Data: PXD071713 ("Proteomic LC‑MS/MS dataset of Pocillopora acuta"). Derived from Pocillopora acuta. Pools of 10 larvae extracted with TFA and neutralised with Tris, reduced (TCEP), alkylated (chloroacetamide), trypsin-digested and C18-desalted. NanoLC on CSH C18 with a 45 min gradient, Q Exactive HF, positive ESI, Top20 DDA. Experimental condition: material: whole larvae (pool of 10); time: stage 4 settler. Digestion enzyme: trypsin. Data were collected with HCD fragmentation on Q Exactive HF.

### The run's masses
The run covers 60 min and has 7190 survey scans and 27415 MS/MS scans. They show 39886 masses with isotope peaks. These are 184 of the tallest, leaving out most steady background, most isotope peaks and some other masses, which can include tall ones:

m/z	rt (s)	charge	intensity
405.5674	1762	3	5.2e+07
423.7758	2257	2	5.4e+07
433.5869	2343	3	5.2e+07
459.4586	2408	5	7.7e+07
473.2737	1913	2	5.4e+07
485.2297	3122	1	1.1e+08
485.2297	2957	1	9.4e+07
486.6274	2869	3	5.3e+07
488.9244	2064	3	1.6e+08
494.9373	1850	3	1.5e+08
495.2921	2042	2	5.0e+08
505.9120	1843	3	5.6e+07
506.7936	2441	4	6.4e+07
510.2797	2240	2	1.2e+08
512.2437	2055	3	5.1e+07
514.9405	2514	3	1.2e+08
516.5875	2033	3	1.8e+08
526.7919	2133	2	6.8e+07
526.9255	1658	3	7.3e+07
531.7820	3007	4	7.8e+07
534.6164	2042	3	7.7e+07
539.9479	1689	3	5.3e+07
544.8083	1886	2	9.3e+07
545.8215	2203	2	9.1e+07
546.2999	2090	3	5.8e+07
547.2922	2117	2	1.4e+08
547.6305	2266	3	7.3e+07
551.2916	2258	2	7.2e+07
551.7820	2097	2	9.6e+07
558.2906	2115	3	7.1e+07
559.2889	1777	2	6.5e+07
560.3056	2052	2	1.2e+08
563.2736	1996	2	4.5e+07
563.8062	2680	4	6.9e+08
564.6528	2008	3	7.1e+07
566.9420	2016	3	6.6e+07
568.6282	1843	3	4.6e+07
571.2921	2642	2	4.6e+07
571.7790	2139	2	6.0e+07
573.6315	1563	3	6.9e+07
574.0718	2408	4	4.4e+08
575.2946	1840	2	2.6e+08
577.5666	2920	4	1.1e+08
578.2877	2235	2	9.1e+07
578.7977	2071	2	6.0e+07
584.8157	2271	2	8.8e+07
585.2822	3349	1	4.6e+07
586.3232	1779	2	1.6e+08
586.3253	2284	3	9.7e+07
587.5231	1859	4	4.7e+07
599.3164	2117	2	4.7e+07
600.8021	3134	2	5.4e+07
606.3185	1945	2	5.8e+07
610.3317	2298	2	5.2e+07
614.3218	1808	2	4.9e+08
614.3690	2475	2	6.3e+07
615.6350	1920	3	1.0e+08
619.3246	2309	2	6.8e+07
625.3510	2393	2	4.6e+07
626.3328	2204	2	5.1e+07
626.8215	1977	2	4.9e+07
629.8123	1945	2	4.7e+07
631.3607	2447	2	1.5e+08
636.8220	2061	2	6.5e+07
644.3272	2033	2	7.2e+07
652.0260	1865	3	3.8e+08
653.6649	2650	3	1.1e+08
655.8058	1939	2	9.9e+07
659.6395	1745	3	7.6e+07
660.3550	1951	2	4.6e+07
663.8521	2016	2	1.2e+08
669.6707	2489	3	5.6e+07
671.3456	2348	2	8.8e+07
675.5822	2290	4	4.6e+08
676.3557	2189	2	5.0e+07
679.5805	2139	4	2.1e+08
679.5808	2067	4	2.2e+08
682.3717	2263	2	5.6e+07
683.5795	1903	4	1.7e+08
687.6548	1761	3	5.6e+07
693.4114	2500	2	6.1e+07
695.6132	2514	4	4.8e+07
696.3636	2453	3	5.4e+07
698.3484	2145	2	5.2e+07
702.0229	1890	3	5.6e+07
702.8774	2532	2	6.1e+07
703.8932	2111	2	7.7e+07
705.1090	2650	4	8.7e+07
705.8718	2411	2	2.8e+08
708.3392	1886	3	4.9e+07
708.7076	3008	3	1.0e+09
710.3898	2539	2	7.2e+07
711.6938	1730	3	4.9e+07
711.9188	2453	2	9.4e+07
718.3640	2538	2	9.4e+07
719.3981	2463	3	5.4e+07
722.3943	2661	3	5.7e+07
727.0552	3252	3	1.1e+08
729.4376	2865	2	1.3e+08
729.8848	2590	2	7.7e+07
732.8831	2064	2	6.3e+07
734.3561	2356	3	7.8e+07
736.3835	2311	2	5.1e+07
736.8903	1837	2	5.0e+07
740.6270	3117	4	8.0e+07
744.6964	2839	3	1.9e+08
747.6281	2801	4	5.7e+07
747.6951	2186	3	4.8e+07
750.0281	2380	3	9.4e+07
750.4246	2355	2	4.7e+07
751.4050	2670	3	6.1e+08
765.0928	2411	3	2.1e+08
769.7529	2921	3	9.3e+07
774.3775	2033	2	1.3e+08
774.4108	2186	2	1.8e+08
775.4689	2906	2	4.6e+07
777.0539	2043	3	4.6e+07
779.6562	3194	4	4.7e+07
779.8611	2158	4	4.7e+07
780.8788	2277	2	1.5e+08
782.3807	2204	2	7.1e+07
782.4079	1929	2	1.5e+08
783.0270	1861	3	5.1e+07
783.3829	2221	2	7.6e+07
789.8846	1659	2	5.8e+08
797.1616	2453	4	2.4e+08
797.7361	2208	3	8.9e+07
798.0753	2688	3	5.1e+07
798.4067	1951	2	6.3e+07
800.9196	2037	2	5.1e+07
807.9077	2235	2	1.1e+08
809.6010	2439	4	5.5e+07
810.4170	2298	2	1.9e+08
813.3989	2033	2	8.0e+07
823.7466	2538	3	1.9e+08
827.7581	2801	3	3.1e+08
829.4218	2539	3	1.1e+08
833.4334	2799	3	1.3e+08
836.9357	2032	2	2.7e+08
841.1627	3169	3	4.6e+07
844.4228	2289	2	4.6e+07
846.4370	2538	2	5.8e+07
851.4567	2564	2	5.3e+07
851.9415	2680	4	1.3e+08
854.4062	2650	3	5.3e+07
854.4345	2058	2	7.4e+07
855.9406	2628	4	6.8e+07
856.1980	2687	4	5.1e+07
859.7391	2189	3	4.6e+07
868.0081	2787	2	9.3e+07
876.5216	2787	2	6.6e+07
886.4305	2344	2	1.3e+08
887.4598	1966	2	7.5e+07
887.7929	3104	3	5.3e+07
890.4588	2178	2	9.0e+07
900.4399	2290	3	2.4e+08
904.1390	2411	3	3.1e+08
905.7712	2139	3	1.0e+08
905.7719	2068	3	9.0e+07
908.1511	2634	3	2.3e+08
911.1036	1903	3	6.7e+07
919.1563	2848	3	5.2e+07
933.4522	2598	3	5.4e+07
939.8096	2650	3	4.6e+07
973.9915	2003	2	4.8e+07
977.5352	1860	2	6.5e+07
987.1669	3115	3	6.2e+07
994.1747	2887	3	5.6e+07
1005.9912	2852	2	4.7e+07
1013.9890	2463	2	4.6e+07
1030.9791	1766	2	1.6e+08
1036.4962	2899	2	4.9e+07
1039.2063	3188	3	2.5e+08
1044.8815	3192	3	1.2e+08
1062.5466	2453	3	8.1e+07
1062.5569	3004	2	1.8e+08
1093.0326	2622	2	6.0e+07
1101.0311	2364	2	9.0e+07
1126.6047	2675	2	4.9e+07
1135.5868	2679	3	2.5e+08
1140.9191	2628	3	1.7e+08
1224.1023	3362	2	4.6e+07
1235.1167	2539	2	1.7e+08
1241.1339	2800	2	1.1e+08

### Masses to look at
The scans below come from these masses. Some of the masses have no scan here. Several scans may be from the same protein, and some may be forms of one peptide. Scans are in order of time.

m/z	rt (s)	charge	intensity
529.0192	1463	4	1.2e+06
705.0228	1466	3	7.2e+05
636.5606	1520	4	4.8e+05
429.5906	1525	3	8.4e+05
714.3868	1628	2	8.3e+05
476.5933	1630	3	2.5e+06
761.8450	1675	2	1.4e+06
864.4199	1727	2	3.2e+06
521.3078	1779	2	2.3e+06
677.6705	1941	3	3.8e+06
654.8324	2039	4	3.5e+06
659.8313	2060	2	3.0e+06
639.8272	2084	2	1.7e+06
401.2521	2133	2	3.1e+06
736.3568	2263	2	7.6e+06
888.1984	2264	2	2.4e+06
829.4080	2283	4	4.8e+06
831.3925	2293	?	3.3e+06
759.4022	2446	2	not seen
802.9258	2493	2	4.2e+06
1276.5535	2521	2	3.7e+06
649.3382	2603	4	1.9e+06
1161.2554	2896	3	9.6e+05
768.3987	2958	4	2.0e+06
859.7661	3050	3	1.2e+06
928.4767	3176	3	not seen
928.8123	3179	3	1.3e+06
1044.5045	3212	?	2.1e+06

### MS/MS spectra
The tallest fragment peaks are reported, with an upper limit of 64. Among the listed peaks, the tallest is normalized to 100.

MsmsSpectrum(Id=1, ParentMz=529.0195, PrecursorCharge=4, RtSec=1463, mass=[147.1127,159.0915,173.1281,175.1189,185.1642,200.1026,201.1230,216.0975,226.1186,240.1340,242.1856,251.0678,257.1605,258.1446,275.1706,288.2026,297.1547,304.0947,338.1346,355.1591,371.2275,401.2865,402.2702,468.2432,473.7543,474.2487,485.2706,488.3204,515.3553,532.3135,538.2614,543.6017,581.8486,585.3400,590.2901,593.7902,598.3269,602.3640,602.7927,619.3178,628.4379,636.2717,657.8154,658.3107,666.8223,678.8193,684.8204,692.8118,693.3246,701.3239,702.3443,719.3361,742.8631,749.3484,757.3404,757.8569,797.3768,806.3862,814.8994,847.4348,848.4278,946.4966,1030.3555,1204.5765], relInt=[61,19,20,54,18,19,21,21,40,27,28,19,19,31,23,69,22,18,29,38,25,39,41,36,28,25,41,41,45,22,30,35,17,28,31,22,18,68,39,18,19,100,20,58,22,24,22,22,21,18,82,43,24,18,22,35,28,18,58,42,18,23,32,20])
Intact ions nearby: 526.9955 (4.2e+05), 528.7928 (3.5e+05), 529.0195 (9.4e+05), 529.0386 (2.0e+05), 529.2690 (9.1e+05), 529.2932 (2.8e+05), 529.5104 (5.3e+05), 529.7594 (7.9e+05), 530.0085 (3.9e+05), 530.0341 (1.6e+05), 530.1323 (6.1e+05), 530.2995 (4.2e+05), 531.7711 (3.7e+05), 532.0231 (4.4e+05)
Peptide matches:
* NEKLPQAQEEVKEWEQK: very strong
From: Sorting nexin-2 (PMEA_00021912, A0AAU9VTF4, Pocillopora meandrina)
Peak assignments:
147.1127  y1
159.0915  immonium W
200.1026  int(QA)
216.0975  a2
226.1186  int(PQ)
242.1856  int(KL)
257.1605  y2-H2O
258.1446  y2-NH3
275.1706  y2
297.1547  int(PQA)
355.1591  b3-NH3
371.2275  int(EKL)
468.2432  b4-NH3
473.7543  y7++
485.2706  b4
543.6017  y13+++
590.2901  y4
593.7902  y9-H2O++
602.7927  y9++
657.8154  y10-H2O++
658.3107  y10-NH3++
666.8223  y10++
701.3239  y5-H2O
702.3443  y11++
719.3361  y5
757.8569  y12-NH3++
806.3862  y13-NH3++
814.8994  y13++
847.4348  y6
946.4966  y7
1204.5765  y9

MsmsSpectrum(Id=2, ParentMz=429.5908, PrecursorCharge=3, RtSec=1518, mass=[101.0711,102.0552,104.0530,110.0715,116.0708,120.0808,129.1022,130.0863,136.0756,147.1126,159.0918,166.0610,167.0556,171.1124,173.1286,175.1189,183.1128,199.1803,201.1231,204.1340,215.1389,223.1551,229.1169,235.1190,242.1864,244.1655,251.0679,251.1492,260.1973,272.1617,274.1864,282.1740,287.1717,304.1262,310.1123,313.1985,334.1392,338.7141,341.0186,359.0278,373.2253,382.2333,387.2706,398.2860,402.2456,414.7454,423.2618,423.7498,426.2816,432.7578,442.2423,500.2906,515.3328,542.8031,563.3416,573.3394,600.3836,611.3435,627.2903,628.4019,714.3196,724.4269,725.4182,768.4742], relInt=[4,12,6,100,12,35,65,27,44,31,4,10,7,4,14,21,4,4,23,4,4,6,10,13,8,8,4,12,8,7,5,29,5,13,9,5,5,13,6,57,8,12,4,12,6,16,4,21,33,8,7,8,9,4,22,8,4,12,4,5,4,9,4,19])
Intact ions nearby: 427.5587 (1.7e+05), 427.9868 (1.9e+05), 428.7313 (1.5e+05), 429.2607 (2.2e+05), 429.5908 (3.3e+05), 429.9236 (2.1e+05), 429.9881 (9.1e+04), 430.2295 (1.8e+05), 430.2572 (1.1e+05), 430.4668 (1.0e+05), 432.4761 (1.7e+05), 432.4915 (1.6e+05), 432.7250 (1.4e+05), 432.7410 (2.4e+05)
Peptide matches:
* RGVIHLSTYLK: very strong
From: Large ribosomal subunit protein eL21 (pdam_00008684, A0A3M6TFV0, Pocillopora damicornis)
Peak assignments:
110.0715  immonium H
129.1022  y1-H2O
130.0863  y1-NH3
136.0756  immonium Y
147.1126  y1
173.1286  int(LS-CO)
183.1128  int(LS-H2O)
201.1231  int(LS)
223.1551  int(IH-CO)
242.1864  y2-H2O
251.1492  int(IH)
260.1973  y2
282.1740  b5++
313.1985  b3
338.7141  b6++
373.2253  b7-H2O++
382.2333  b7++
398.2860  a4
423.2618  y3
423.7498  b8-H2O++
426.2816  b4
432.7578  b8++
563.3416  b5
611.3435  y5
724.4269  y6

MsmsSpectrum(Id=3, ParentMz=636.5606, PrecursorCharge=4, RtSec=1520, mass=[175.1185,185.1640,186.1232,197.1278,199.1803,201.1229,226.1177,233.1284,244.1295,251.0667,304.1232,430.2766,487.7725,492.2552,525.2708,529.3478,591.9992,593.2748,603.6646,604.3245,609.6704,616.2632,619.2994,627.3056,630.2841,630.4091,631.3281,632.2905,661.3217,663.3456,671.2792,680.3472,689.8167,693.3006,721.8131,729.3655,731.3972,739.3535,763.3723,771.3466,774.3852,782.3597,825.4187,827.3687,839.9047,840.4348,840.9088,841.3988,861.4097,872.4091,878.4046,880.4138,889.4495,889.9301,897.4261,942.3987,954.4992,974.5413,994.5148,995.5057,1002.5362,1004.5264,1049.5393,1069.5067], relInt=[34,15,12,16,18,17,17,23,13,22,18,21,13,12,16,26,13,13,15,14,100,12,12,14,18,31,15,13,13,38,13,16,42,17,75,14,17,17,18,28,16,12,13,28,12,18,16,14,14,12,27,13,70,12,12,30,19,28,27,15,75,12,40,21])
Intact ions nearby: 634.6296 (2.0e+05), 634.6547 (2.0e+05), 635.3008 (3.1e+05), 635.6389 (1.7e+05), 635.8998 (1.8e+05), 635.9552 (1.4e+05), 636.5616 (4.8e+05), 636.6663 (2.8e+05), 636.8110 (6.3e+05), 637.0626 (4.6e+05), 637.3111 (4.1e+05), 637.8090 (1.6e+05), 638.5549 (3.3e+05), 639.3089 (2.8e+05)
Peptide matches:
* GTGVRPYTGLVGAEDKDGVDM(+15.99)AYR: strong
From: Alanine--tRNA ligase (PMEA_00028990, A0AAU9W3E5, Pocillopora meandrina)
Peak assignments:
175.1185  y1
492.2552  y4-CH4SO
671.2792  y5
689.8167  y13-CH4SO++
693.3006  y12++
721.8131  y13++
763.3723  y7-CH4SO
771.3466  y14++
827.3687  y7
889.4495  b9
942.3987  y8
974.5413  a10
1002.5362  b10

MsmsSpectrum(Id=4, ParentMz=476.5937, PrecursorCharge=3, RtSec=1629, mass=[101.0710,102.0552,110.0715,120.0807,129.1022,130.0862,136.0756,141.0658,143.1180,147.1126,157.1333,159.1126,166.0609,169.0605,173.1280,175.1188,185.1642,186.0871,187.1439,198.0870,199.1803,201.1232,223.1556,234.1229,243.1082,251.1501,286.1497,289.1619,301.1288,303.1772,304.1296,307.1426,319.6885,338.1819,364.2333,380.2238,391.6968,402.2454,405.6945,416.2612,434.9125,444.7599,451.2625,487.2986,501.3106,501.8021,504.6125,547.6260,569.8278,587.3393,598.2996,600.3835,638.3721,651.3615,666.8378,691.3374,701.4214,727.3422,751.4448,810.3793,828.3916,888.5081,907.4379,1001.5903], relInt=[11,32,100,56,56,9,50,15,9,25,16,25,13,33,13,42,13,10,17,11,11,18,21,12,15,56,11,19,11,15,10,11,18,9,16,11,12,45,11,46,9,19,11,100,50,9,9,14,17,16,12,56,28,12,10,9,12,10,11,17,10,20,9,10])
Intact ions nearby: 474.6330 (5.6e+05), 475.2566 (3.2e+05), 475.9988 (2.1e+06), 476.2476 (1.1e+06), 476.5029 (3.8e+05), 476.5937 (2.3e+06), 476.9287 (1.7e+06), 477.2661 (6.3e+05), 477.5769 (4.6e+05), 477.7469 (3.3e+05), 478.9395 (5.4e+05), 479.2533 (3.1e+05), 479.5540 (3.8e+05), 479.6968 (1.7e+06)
Peptide matches:
* LHLSM(+15.99)ETLALQR: very strong
From: Sorting nexin-2 (PMEA_00021912, A0AAU9VTF4, Pocillopora meandrina)
Peak assignments:
101.0710  immonium Q
102.0552  immonium E
110.0715  immonium H
175.1188  y1
223.1556  a2
251.1501  b2
286.1497  y2-NH3
303.1772  y2
338.1819  int(HLS)
364.2333  b3
405.6945  b7-H2O++
416.2612  y3
451.2625  b4
487.2986  y4
598.2996  b5
600.3835  y5
727.3422  b6
810.3793  b7-H2O
828.3916  b7
Likely interfering peptide: EGGQEVYHLHIHVLGGR/4 at m/z 476.00, with y3 289.1619, y4 402.2454, y5 501.3106, y6 638.3721

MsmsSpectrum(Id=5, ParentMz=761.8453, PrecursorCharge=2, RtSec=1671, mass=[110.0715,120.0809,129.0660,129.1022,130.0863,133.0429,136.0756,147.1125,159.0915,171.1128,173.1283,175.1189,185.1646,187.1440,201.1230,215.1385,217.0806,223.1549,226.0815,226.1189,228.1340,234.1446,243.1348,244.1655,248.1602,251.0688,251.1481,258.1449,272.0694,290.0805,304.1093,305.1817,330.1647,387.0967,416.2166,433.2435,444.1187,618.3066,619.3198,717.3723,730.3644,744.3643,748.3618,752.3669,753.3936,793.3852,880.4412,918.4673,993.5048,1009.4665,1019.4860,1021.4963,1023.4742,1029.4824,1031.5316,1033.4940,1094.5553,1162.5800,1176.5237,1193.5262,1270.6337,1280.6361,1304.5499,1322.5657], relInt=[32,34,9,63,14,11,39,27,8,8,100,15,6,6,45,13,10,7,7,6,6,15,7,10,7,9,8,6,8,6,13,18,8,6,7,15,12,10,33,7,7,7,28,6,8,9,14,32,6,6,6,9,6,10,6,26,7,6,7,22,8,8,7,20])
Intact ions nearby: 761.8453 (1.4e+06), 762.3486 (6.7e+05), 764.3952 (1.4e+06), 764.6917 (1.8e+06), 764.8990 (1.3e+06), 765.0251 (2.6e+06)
Peptide matches:
* SIEC(+57.02)DGLEWQASK: very strong
From: Elongation factor 1-delta (PMEA_00034114, A0AAU9XZK5, Pocillopora meandrina)
Peak assignments:
129.1022  y1-H2O
130.0863  y1-NH3
133.0429  immonium C(cam)
147.1125  y1
159.0915  immonium W
171.1128  int(GL)
173.1283  a2
201.1230  b2
215.1385  int(IE-CO)
234.1446  y2
243.1348  int(IE)
272.0694  int(EC(+57.02)-H2O)
290.0805  int(EC(+57.02))
305.1817  y3
330.1647  b3
416.2166  y4-NH3
433.2435  y4
619.3198  y5
748.3618  y6
918.4673  y8
1033.4940  y9
1193.5262  y10
1304.5499  y11-H2O
1322.5657  y11

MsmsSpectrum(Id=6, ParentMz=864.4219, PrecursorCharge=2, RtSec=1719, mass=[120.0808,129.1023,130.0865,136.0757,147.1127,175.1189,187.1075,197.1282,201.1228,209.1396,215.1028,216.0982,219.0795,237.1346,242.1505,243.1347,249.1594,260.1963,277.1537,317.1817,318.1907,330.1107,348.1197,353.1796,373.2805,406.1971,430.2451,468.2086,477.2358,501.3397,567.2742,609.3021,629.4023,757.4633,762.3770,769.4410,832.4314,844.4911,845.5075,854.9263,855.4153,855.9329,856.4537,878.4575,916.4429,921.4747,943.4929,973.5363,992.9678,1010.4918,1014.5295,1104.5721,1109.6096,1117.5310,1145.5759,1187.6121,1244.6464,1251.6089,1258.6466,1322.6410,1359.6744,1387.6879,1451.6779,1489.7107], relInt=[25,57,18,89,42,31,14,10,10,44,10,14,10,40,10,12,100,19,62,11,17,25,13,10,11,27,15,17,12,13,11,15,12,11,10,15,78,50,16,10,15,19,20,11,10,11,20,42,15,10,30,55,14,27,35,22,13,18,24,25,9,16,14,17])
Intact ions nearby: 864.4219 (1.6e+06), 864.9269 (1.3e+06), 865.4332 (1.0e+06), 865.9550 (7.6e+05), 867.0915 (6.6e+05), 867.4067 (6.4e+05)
Peptide matches:
* YLEAM(+15.99)MESQQQLIK: very strong
From: Sorting nexin-2 (PMEA_00021912, A0AAU9VTF4, Pocillopora meandrina)
Peak assignments:
129.1023  y1-H2O
130.0865  y1-NH3
136.0757  immonium Y
147.1127  y1
216.0982  int(SQ)
219.0795  int(AM(+15.99))
242.1505  int(QL)
243.1347  int(LE)
249.1594  a2
260.1963  y2
277.1537  b2
330.1107  int(EAM(+15.99)-H2O)
348.1197  int(EAM(+15.99))
373.2805  y3
406.1971  b3
477.2358  b4
501.3397  y4
629.4023  y5
757.4633  y6
844.4911  y7
855.4153  parent-H2O++
973.5363  y8
1104.5721  y9
1187.6121  y10-CH4SO
1251.6089  y10
1258.6466  y11-CH4SO
1322.6410  y11
1387.6879  y12-CH4SO
1451.6779  y12

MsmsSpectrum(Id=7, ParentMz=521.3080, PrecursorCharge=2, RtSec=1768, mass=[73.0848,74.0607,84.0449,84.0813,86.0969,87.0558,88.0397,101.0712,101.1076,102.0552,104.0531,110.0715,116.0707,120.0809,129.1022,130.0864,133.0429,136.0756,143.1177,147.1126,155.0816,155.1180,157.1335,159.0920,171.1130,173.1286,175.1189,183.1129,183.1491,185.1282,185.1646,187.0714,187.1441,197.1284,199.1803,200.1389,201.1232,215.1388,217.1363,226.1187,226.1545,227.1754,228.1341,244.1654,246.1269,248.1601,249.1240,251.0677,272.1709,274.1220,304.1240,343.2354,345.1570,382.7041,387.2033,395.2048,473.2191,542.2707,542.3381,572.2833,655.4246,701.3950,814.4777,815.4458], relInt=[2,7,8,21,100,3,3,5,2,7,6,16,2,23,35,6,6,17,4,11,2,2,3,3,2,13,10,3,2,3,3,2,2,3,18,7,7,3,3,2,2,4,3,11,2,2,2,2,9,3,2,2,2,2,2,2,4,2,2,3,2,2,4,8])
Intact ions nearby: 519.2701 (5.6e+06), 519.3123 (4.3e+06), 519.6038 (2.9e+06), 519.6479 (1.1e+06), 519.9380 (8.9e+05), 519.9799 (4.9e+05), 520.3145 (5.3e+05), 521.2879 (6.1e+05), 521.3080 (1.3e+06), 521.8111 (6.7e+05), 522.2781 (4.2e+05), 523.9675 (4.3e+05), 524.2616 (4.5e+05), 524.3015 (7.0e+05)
Peptide matches:
* IIC(+57.02)LAQVPK: very strong
From: Alanine--tRNA ligase (PMEA_00028990, A0AAU9W3E5, Pocillopora meandrina)
Peak assignments:
84.0449  immonium Q-NH3
84.0813  immonium K-NH3
86.0969  immonium L/I
101.0712  immonium Q
101.1076  immonium K
129.1022  y1-H2O
130.0864  y1-NH3
133.0429  immonium C(cam)
147.1126  y1
199.1803  a2
226.1545  y2-H2O
227.1754  b2
244.1654  y2
343.2354  y3
345.1570  int(C(+57.02)LA)
387.2033  b3
473.2191  int(C(+57.02)LAQ)
542.3381  y5
655.4246  y6
815.4458  y7

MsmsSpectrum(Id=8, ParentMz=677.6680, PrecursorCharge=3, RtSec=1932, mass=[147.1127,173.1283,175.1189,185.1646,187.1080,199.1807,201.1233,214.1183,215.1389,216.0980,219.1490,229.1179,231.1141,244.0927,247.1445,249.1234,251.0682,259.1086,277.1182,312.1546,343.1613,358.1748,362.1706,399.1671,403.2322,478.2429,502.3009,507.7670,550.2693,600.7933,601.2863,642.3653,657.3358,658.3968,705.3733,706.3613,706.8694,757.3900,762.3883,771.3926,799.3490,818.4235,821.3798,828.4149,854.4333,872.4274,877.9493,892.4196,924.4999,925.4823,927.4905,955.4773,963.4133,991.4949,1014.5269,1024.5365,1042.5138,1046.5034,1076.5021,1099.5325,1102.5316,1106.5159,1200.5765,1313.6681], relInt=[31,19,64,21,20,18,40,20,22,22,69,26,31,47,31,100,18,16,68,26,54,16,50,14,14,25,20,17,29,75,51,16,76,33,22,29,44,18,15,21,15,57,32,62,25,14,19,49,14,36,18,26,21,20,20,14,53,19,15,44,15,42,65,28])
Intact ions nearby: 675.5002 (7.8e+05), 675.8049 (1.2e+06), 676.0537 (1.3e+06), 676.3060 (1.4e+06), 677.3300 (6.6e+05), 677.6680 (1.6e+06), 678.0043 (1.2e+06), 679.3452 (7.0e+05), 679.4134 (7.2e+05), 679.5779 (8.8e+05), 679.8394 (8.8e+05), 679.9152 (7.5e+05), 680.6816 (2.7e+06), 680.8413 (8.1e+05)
Peptide matches:
* EFVNEVITGSHC(+57.02)GVVLDR: very strong
From: Alanine--tRNA ligase (PMEA_00028990, A0AAU9W3E5, Pocillopora meandrina)
Peak assignments:
175.1189  y1
201.1233  int(EV-CO)
214.1183  int(VN)
215.1389  int(IT)
216.0980  int(NE-CO)
219.1490  int(FV-CO)
229.1179  int(EV)
244.0927  int(NE)
247.1445  int(FV)
249.1234  a2
259.1086  b2-H2O
277.1182  b2
343.1613  int(VNE)
358.1748  b3-H2O
403.2322  y3
478.2429  y8++
502.3009  y4
550.2693  y10++
600.7933  y11++
657.3358  y12++
706.8694  y13++
762.3883  y14-H2O++
771.3926  y14++
818.4235  y7
828.4149  y15++
877.9493  y16++
955.4773  y8
1042.5138  y9
1099.5325  y10
1200.5765  y11
1313.6681  y12

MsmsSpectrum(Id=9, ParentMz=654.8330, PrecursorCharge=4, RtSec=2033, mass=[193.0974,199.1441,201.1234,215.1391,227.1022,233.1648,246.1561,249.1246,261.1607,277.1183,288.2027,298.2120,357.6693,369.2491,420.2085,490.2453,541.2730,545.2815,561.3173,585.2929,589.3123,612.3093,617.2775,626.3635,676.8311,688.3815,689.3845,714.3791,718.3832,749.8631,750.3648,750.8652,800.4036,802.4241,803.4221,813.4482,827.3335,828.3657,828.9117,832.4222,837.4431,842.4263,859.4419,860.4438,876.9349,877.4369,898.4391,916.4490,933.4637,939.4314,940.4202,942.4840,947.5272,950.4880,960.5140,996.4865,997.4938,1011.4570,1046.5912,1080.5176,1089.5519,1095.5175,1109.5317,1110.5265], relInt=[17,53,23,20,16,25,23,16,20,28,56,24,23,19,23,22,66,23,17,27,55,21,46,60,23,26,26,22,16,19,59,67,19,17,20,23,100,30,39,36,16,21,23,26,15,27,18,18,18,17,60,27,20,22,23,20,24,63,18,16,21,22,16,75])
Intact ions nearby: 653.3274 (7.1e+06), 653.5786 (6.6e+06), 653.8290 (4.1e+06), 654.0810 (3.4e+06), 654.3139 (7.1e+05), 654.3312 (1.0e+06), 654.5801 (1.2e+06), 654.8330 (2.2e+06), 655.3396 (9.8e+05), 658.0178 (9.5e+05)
Peptide matches:
* DHLHGGPPETADIEALKNEVSDLR selected as M+3: strong
From: EGF-like domain-containing protein (pdam_00010740, A0A3M6UXV8, Pocillopora damicornis)
Peak assignments:
288.2027  y2
357.6693  b7++
617.2775  b6
718.3832  y6
828.9117  y15-NH3++
832.4222  y7
837.4431  y15++
940.4202  b9
942.4840  y8-H2O
950.4880  y17++
960.5140  y8

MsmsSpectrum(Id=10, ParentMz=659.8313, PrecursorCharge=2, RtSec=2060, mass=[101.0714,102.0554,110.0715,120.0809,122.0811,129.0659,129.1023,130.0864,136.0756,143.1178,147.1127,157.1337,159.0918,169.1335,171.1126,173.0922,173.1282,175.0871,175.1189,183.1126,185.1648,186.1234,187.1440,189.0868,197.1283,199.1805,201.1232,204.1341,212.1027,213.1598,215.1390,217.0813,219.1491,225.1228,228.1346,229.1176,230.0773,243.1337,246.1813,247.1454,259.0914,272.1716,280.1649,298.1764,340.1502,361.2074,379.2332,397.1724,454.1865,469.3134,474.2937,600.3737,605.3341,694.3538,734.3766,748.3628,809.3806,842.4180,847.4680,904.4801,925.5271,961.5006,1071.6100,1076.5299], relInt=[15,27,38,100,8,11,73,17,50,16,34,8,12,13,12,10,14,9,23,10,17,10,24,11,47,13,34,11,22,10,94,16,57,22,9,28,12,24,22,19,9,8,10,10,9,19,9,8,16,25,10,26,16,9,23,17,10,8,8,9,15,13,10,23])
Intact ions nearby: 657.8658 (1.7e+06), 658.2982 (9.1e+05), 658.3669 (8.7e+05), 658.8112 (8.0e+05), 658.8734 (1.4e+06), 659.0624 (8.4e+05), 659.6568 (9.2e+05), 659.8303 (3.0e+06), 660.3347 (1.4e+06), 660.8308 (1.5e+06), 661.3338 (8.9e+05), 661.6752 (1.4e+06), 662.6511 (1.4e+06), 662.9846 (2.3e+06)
Peptide matches:
* EIDGGLEMIDVK: very strong
From: Electron transfer flavoprotein subunit beta (pdam_00023648, A0A3M6TPX7, Pocillopora damicornis)
Peak assignments:
102.0554  a1
129.1023  y1-H2O
130.0864  y1-NH3
147.1127  y1
215.1390  a2
225.1228  b2-H2O
228.1346  int(GGL)
230.0773  int(DGG)
243.1337  b2
246.1813  y2
340.1502  b3-H2O
361.2074  y3
397.1724  b4-H2O
474.2937  y4
605.3341  y5
734.3766  y6
847.4680  y7
904.4801  y8
961.5006  y9
1076.5299  y10

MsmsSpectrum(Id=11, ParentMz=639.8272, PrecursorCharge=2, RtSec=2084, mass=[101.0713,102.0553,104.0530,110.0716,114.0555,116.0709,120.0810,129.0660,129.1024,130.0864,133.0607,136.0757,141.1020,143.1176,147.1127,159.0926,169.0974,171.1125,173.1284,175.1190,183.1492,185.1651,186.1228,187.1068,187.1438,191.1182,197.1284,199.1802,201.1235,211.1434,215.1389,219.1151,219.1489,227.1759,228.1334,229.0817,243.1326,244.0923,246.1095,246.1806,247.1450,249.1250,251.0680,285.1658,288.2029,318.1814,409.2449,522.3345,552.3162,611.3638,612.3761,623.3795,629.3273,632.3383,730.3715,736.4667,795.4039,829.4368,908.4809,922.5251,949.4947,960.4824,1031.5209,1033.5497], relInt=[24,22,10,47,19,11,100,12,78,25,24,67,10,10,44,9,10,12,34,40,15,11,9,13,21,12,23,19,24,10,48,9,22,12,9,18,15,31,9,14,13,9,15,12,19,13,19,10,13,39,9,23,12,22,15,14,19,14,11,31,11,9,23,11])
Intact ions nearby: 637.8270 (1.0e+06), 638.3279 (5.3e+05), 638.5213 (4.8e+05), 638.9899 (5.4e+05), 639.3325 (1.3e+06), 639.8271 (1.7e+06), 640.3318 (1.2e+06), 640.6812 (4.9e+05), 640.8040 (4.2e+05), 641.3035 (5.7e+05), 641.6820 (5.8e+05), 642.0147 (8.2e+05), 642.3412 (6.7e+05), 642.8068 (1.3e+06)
Peptide matches:
* FVAMVTPEDLR selected as M+1: strong
From: Uncharacterized protein (pdam_00001946, A0A3M6TQ08, Pocillopora damicornis)
Peak assignments:
102.0553  immonium E
104.0530  immonium M
120.0810  immonium F
175.1190  y1
219.1489  a2
247.1450  b2
288.2029  y2
318.1814  b3
629.3273  y5
730.3715  y6
829.4368  y7
960.4824  y8
1031.5209  y9

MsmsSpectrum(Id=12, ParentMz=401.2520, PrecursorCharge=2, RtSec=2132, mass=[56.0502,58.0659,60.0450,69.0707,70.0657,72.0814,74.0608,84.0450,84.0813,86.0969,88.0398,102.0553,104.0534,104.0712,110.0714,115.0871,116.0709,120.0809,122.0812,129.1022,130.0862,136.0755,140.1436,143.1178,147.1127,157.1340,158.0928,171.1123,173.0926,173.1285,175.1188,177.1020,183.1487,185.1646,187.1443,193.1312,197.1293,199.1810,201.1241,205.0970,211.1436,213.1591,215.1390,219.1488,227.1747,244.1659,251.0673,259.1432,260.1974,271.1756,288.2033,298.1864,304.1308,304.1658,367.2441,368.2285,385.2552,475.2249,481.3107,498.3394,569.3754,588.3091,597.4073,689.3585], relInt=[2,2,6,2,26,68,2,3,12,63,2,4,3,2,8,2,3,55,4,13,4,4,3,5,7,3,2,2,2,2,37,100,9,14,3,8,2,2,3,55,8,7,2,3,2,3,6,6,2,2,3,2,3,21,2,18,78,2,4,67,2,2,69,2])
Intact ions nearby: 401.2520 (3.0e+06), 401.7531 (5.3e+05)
Peptide matches:
* GFVLPIR: very strong
From: C-1-tetrahydrofolate synthase, cytoplasmic (PMEA_00015799, A0AAU9X235, Pocillopora meandrina)
Peak assignments:
70.0657  immonium P
72.0814  immonium V
86.0969  immonium L/I
120.0809  immonium F
158.0928  y1-NH3
175.1188  y1
177.1020  a2
183.1487  int(LP-CO)
185.1646  int(VL-CO)
205.0970  b2
211.1436  int(LP)
213.1591  int(VL)
271.1756  y2-NH3
288.2033  y2
304.1658  b3
367.2441  y3-H2O
368.2285  y3-NH3
385.2552  y3
481.3107  y4-NH3
498.3394  y4
597.4073  y5

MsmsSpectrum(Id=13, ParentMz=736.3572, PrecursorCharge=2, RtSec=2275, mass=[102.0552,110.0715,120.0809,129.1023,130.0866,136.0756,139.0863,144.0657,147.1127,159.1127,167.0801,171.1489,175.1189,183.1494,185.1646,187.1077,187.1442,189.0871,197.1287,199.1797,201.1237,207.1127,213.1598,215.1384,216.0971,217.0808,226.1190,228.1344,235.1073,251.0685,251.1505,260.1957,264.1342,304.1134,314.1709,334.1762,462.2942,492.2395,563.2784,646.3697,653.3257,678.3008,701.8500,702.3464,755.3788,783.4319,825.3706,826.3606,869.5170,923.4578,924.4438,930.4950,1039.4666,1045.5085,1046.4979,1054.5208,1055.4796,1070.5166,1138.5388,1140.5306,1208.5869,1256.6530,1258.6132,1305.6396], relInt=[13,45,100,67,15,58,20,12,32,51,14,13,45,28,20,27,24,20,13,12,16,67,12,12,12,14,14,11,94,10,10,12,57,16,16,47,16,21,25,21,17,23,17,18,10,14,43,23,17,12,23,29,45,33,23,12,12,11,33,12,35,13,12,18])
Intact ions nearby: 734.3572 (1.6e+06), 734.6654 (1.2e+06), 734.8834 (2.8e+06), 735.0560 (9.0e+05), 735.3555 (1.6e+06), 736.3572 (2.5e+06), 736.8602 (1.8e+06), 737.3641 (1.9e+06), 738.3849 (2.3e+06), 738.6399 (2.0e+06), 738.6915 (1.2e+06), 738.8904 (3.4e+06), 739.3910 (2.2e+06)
Peptide matches:
* SFVVDVFDAGSNSK: very strong
From: Alanine--tRNA ligase (PMEA_00028990, A0AAU9W3E5, Pocillopora meandrina)
Peak assignments:
120.0809  immonium F
129.1023  y1-H2O
130.0866  y1-NH3
147.1127  y1
207.1127  a2
216.0971  int(AGS)
235.1073  b2
314.1709  int(VVD)
334.1762  b3
492.2395  y5
563.2784  y6
678.3008  y7
825.3706  y8
924.4438  y9
1039.4666  y10
1138.5388  y11

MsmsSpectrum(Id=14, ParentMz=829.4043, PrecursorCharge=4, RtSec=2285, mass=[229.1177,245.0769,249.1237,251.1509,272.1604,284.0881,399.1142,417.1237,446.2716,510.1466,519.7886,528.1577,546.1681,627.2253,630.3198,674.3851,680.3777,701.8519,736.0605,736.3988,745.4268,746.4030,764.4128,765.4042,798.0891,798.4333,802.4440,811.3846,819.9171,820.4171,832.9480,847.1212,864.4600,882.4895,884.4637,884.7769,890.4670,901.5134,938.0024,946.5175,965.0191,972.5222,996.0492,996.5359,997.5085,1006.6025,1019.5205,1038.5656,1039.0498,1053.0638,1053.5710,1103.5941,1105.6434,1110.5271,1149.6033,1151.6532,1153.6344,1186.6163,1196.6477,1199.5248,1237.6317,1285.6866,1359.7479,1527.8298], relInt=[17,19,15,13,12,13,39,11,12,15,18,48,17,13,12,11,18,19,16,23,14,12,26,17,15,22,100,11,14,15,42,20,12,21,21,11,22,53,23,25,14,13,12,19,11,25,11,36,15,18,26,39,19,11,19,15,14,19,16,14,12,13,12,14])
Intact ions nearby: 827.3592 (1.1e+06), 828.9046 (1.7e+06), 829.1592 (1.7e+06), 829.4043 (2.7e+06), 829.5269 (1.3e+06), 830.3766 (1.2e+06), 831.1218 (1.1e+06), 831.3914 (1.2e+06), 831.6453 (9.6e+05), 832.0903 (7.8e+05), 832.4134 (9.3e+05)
Peptide matches:
* EGDDEVEFSVTNVQVHGGYVLHVGAVEGTLR selected as M+2: strong
From: Alanine--tRNA ligase (PMEA_00028990, A0AAU9W3E5, Pocillopora meandrina)
Peak assignments:
229.1177  int(EV)
245.0769  int(DE)
251.1509  int(LH)
272.1604  int(GTL)
284.0881  b3-H2O
399.1142  b4-H2O
417.1237  b4
446.2716  y4
519.7886  y10++
528.1577  b5-H2O
546.1681  b5
627.2253  b6-H2O
674.3851  y6
736.0605  y21+++
736.3988  y21+++ iso1
745.4268  y7
764.4128  y15++
798.0891  y23+++
802.4440  y8
832.9480  y16++
847.1212  y24+++
882.4895  y17++
901.5134  y9
938.0024  y18-NH3++
946.5175  y18++
996.0492  y19++
1038.5656  y10
1053.0638  y20++
1053.5710  y20++ iso1
1103.5941  y21++
1151.6532  y11
1196.6477  y23++
1527.8298  y15

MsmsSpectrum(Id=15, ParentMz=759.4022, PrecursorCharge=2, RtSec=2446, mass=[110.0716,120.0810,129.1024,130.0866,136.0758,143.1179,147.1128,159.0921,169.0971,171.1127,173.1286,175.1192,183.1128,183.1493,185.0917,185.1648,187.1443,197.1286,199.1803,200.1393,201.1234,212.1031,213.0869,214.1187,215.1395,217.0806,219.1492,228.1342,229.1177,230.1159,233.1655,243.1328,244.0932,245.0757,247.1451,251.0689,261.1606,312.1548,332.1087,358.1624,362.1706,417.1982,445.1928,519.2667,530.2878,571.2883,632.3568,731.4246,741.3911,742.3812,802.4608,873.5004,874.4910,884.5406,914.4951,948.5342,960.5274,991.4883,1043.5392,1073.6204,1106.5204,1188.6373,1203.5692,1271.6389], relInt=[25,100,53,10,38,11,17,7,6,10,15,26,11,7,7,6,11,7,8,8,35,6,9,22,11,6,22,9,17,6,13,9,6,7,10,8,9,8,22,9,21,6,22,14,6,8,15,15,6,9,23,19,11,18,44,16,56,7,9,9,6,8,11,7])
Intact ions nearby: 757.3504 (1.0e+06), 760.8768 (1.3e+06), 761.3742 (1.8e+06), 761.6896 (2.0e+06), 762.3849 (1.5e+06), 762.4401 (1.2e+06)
Peptide matches:
* ISEDISAAVISAWR: very strong
From: Alanine--tRNA ligase (PMEA_00028990, A0AAU9W3E5, Pocillopora meandrina)
Peak assignments:
159.0921  immonium W
173.1286  a2
175.1192  y1
183.1128  b2-H2O
201.1234  b2
212.1031  int(SAA-H2O)
230.1159  int(SAA)
312.1548  b3-H2O
332.1087  int(SED)
358.1624  int(EDI)
417.1982  a4
445.1928  b4
519.2667  y4
632.3568  y5
731.4246  y6
802.4608  y7
873.5004  y8
960.5274  y9
1073.6204  y10
1188.6373  y11

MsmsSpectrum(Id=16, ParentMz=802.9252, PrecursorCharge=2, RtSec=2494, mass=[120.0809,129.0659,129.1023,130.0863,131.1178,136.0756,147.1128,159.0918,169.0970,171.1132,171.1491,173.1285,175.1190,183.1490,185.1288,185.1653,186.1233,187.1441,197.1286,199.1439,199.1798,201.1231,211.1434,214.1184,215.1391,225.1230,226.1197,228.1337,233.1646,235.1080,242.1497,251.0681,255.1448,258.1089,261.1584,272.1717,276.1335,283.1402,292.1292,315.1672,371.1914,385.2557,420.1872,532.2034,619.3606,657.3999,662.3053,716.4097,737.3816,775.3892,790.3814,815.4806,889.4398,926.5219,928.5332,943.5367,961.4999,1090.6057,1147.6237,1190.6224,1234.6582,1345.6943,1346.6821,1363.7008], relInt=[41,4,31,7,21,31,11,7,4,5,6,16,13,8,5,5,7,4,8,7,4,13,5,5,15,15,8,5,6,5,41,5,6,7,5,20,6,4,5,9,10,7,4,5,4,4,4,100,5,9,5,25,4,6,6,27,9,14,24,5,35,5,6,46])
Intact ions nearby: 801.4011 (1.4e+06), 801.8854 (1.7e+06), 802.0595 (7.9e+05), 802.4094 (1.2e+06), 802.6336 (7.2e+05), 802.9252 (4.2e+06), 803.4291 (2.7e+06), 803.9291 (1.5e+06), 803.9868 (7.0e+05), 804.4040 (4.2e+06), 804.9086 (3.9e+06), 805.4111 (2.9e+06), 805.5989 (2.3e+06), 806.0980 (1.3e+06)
Peptide matches:
* LQESGFQVPSFLPR: very strong
From: Dolichyl-diphosphooligosaccharide--protein glycosyltransferase subunit STT3A (pdam_00002689, A0A3M6U3P0, Pocillopora damicornis)
Peak assignments:
120.0809  immonium F
175.1190  y1
183.1490  int(LP-CO)
197.1286  int(VP)
211.1434  int(LP)
225.1230  b2-NH3
228.1337  int(QV)
233.1646  int(FL-CO)
235.1080  int(SF)
242.1497  b2
255.1448  y2-NH3
258.1089  int(QE)
261.1584  int(FL)
272.1717  y2
276.1335  int(FQ)
292.1292  int(SGF)
371.1914  b3
385.2557  y3
420.1872  int(SGFQ)
619.3606  y5
716.4097  y6
737.3816  y13-H2O++
815.4806  y7
889.4398  b8
943.5367  y8
1090.6057  y9
1147.6237  y10
1234.6582  y11
1345.6943  y12-H2O
1346.6821  y12-NH3
1363.7008  y12

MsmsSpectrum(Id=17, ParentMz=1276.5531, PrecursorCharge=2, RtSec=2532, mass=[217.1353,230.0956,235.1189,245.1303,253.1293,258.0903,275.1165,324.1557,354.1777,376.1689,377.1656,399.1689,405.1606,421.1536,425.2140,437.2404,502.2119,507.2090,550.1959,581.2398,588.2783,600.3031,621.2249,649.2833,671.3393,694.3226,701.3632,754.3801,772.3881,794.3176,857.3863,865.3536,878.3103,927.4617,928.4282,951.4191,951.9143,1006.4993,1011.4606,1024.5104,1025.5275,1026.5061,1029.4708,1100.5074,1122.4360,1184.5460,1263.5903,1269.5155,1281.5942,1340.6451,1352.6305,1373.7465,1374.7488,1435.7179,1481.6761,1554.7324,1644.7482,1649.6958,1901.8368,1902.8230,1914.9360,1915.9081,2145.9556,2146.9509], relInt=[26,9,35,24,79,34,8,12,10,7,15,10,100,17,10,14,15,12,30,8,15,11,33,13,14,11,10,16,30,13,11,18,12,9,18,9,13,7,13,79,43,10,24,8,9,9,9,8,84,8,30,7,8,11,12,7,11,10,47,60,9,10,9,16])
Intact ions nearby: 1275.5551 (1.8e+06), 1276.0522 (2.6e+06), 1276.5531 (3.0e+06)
Peptide matches: none found

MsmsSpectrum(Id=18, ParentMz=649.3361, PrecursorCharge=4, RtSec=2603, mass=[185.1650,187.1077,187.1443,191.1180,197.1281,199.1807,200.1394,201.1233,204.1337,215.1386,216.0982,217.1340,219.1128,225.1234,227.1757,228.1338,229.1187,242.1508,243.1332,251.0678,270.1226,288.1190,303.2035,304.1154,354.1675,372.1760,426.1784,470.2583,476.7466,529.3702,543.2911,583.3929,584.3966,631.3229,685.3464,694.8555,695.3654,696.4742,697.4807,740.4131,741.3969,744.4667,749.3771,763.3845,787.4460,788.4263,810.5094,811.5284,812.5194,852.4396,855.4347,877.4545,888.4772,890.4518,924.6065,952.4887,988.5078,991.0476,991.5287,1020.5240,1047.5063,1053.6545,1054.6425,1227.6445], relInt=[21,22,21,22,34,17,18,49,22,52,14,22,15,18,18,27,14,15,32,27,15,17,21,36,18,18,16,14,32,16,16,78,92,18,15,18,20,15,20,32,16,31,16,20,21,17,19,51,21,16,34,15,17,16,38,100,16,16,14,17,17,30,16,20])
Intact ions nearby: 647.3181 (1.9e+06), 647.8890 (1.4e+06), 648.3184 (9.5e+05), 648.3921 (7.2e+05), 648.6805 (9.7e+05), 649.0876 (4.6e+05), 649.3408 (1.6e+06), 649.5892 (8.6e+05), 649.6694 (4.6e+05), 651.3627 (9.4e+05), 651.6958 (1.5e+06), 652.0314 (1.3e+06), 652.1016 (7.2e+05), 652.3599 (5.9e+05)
Peptide matches:
* QWQITNTVNHLAHVPDSFFAIR: weak
From: Uncharacterized protein (PMEA_00006886, A0AAU9WJ73, Pocillopora meandrina), if the peptide is right
Peak assignments:
426.1784  b3-NH3
476.7466  y8++
694.8555  b12-H2O++
740.4131  y6
763.3845  b13-H2O++
855.4347  y7
952.4887  y8

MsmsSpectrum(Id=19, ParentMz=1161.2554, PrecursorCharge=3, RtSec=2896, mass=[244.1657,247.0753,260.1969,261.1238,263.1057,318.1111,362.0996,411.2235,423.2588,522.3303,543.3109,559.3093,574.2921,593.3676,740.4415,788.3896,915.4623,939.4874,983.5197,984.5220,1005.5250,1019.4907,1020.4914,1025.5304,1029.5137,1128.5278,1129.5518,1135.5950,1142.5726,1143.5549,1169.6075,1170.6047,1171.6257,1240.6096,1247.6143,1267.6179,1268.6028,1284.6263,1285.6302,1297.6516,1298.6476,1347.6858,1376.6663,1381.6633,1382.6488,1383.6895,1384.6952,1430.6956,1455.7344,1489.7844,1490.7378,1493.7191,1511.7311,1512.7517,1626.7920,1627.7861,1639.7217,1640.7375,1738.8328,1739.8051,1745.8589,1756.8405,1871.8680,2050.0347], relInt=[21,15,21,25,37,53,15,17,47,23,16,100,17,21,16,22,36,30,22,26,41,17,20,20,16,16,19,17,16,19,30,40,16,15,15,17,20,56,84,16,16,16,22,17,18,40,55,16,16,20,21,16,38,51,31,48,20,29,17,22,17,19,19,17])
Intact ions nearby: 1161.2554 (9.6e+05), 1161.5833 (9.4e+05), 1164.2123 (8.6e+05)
Peptide matches:
* YPIAEVDVLSDEVPVQVHLEAFNPC(+57.02)VPLDSK selected as M+2: strong
From: Uncharacterized protein (PMEA_00006886, A0AAU9WJ73, Pocillopora meandrina)
Peak assignments:
261.1238  b2
411.2235  int(PIAE)
559.3093  y5
574.2921  b5
788.3896  b7
915.4623  y8
1025.5304  y18++
1029.5137  y9
1240.6096  y22++
1247.6143  y11
1376.6663  y12
1430.6956  b13
1626.7920  y14
1627.7861  y14 iso1
2050.0347  y18

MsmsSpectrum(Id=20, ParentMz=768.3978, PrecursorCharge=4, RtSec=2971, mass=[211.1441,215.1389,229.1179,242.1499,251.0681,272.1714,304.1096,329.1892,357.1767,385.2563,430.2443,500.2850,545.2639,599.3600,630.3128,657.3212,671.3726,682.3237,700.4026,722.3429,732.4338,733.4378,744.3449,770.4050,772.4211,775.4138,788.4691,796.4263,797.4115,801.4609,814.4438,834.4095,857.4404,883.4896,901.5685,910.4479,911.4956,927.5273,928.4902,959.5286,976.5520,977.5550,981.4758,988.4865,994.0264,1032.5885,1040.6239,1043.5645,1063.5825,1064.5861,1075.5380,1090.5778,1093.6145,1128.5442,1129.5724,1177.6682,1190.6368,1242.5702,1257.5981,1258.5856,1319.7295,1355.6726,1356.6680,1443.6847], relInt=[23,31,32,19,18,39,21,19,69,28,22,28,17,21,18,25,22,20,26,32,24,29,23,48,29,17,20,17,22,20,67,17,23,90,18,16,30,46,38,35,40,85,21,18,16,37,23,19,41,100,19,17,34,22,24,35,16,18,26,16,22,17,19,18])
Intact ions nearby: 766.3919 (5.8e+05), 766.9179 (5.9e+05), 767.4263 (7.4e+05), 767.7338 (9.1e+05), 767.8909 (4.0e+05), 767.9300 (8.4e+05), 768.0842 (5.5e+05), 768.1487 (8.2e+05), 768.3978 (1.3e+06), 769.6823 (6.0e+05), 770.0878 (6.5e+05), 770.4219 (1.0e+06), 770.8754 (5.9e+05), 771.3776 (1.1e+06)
Peptide matches:
* EREELLLPIYQQISVEFADLHDTPGR selected as M+2: very strong
From: Uncharacterized protein (pdam_00001946, A0A3M6TQ08, Pocillopora damicornis)
Peak assignments:
329.1892  y3
430.2443  y4
545.2639  y5
657.3212  b5
682.3237  y6
722.3429  y13++
770.4050  b6
834.4095  y15-NH3++
883.4896  b7
910.4479  y8
928.4902  y24+++
981.4758  y9
988.4865  y17++
1093.6145  b9
1128.5442  y10
1257.5981  y11
1356.6680  y12
1443.6847  y13

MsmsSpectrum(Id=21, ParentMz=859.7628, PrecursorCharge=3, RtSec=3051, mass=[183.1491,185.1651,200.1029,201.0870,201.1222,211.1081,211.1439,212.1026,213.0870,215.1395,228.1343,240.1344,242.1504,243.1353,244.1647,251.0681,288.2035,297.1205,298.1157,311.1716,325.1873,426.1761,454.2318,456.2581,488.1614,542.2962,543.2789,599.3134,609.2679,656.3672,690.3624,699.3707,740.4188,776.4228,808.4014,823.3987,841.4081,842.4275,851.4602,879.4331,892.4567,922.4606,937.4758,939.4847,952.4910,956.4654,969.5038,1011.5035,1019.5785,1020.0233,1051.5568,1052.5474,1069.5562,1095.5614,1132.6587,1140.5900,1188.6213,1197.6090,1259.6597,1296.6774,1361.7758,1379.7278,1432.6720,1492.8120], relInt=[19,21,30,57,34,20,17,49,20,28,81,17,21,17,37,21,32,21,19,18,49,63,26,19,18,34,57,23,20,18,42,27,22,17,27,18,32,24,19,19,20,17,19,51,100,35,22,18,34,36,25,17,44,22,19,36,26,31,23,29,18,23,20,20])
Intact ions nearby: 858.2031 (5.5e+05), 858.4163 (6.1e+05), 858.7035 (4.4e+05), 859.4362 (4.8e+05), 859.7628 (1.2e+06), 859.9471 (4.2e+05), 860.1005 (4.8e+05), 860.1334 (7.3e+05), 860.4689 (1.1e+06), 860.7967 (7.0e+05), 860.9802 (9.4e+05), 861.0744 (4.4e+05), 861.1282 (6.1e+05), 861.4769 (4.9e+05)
Peptide matches:
* (-17.03)-QWQITNTVNHLAHVPDSFFAIR: strong
From: Uncharacterized protein (PMEA_00006886, A0AAU9WJ73, Pocillopora meandrina)
Peak assignments:
288.2035  y2
298.1157  b2
426.1761  b3
740.4188  y6
952.4910  y8
969.5038  y17++
1011.5035  y18-NH3++
1020.0233  y18++
1051.5568  y9
1140.5900  y20++
1188.6213  y10
1259.6597  y11

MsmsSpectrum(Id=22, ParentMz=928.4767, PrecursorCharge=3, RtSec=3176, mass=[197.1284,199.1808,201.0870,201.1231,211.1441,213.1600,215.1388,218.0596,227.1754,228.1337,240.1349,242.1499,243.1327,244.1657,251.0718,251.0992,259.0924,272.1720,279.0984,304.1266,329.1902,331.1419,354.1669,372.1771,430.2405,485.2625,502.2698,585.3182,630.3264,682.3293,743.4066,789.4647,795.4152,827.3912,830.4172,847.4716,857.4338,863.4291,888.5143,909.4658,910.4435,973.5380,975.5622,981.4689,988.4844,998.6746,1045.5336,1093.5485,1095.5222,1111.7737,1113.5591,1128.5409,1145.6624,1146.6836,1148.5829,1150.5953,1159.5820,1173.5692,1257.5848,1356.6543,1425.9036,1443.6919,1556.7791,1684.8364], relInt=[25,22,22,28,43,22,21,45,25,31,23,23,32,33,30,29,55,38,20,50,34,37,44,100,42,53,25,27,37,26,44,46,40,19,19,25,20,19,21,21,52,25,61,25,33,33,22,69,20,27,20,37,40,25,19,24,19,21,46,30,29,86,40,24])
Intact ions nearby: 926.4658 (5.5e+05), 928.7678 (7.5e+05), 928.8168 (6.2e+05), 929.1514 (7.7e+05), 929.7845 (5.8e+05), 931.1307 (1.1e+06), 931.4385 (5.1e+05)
Peptide matches:
* EELLLPIYQQISVEFADLHDTPGR: very strong
From: Uncharacterized protein (pdam_00001946, A0A3M6TQ08, Pocillopora damicornis)
Peak assignments:
259.0924  b2
329.1902  y3
354.1669  b3-H2O
372.1771  b3
430.2405  y4
485.2625  b4
502.2698  int(PIYQ)
630.3264  int(PIYQQ)
682.3293  y6
743.4066  int(PIYQQI)
795.4152  y7
910.4435  y8
981.4689  y9
988.4844  y17++
1093.5485  y19++
1128.5409  y10
1257.5848  y11
1356.6543  y12
1443.6919  y13
1556.7791  y14
1684.8364  y15

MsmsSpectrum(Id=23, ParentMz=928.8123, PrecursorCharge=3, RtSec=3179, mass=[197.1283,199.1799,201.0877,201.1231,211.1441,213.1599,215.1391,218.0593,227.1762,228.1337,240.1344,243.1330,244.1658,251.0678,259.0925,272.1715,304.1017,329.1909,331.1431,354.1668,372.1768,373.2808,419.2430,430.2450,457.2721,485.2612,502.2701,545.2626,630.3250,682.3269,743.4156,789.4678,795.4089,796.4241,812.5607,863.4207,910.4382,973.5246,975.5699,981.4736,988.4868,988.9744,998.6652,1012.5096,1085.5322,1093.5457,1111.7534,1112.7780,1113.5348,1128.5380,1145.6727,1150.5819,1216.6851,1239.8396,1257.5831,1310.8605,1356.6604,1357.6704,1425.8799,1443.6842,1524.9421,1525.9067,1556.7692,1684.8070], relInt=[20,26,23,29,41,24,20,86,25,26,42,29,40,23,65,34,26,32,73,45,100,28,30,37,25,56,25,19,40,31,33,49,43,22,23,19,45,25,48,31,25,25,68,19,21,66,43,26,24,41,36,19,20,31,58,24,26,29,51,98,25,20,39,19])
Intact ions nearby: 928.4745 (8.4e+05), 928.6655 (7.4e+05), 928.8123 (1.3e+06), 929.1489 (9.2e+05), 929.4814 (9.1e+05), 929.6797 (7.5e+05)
Peptide matches:
* EELLLPIYQQISVEFADLHDTPGR selected as M+1: very strong
From: Uncharacterized protein (pdam_00001946, A0A3M6TQ08, Pocillopora damicornis)
Peak assignments:
259.0925  b2
329.1909  y3
354.1668  b3-H2O
372.1768  b3
430.2450  y4
485.2612  b4
545.2626  y5
630.3250  int(PIYQQ)
682.3269  y6
795.4089  y7
910.4382  y8
981.4736  y9
988.4868  y17++
1093.5457  y19++
1128.5380  y10
1257.5831  y11
1356.6604  y12
1357.6704  y12 iso1
1443.6842  y13
1556.7692  y14

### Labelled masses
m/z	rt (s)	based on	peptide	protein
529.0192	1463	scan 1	NEKLPQAQEEVKEWEQK	Sorting nexin-2 (A0AAU9VTF4)
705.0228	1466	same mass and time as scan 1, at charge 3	NEKLPQAQEEVKEWEQK	Sorting nexin-2 (A0AAU9VTF4)
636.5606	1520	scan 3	GTGVRPYTGLVGAEDKDGVDM(+15.99)AYR	Alanine--tRNA ligase (A0AAU9W3E5)
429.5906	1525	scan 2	RGVIHLSTYLK	Large ribosomal subunit protein eL21 (A0A3M6TFV0)
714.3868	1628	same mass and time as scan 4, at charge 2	LHLSM(+15.99)ETLALQR	Sorting nexin-2 (A0AAU9VTF4)
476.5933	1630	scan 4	LHLSM(+15.99)ETLALQR	Sorting nexin-2 (A0AAU9VTF4)
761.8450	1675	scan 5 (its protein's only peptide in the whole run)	SIEC(+57.02)DGLEWQASK	Elongation factor 1-delta (A0AAU9XZK5) (rests on one peptide)
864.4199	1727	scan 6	YLEAM(+15.99)MESQQQLIK	Sorting nexin-2 (A0AAU9VTF4)
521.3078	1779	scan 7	IIC(+57.02)LAQVPK	Alanine--tRNA ligase (A0AAU9W3E5)
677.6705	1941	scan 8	EFVNEVITGSHC(+57.02)GVVLDR	Alanine--tRNA ligase (A0AAU9W3E5)
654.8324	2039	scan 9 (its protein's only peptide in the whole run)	DHLHGGPPETADIEALKNEVSDLR selected as M+3	EGF-like domain-containing protein (A0A3M6UXV8) (rests on one peptide)
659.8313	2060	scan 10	EIDGGLEMIDVK	Electron transfer flavoprotein subunit beta (A0A3M6TPX7)
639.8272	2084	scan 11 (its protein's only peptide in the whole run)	FVAMVTPEDLR selected as M+1	Uncharacterized protein (A0A3M6TQ08) (rests on one peptide)
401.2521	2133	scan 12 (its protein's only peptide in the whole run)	GFVLPIR	C-1-tetrahydrofolate synthase, cytoplasmic (A0AAU9X235) (rests on one peptide)
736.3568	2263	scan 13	SFVVDVFDAGSNSK	Alanine--tRNA ligase (A0AAU9W3E5)
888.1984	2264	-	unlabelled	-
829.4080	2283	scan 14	EGDDEVEFSVTNVQVHGGYVLHVGAVEGTLR selected as M+2	Alanine--tRNA ligase (A0AAU9W3E5)
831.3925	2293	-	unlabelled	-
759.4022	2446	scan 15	ISEDISAAVISAWR	Alanine--tRNA ligase (A0AAU9W3E5)
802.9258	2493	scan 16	LQESGFQVPSFLPR	Dolichyl-diphosphooligosaccharide--protein glycosyltransferase subunit STT3A (A0A3M6U3P0)
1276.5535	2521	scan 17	unlabelled	-
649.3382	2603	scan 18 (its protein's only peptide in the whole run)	QWQITNTVNHLAHVPDSFFAIR (uncertain)	Uncharacterized protein (A0AAU9WJ73), if the peptide is right (rests on one peptide)
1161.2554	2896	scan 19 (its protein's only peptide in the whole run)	YPIAEVDVLSDEVPVQVHLEAFNPC(+57.02)VPLDSK selected as M+2	Uncharacterized protein (A0AAU9WJ73) (rests on one peptide)
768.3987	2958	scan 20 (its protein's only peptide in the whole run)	EREELLLPIYQQISVEFADLHDTPGR selected as M+2	Uncharacterized protein (A0A3M6TQ08) (rests on one peptide)
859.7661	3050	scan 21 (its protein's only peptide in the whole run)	(-17.03)-QWQITNTVNHLAHVPDSFFAIR	Uncharacterized protein (A0AAU9WJ73) (rests on one peptide)
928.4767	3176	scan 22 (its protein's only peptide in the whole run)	EELLLPIYQQISVEFADLHDTPGR	Uncharacterized protein (A0A3M6TQ08) (rests on one peptide)
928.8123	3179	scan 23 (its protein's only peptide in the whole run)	EELLLPIYQQISVEFADLHDTPGR selected as M+1	Uncharacterized protein (A0A3M6TQ08) (rests on one peptide)
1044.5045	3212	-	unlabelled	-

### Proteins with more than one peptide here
- Scans 1, 4 and 6: 3 peptides of Sorting nexin-2 (PMEA_00021912, A0AAU9VTF4, Pocillopora meandrina). These scans cover residues 297-308, 414-430 and 467-480 of its 493 residues.
- Scans 3, 7, 8, 13, 14 and 15: 6 peptides of Alanine--tRNA ligase (PMEA_00028990, A0AAU9W3E5, Pocillopora meandrina). These scans cover residues 306-329, 547-564, 584-614, 830-843, 908-921 and 951-959 of its 1015 residues.
- Scans 11, 20, 22 and 23: 3 peptides of Uncharacterized protein (pdam_00001946, A0A3M6TQ08, Pocillopora damicornis). These scans cover residues 81-91 and 2035-2060 of its 2219 residues.
- Scans 19 and 21: 2 peptides of Uncharacterized protein (PMEA_00006886, A0AAU9WJ73, Pocillopora meandrina). These scans cover residues 188-209 and 266-296 of its 1055 residues. Scan 18 may belong here too.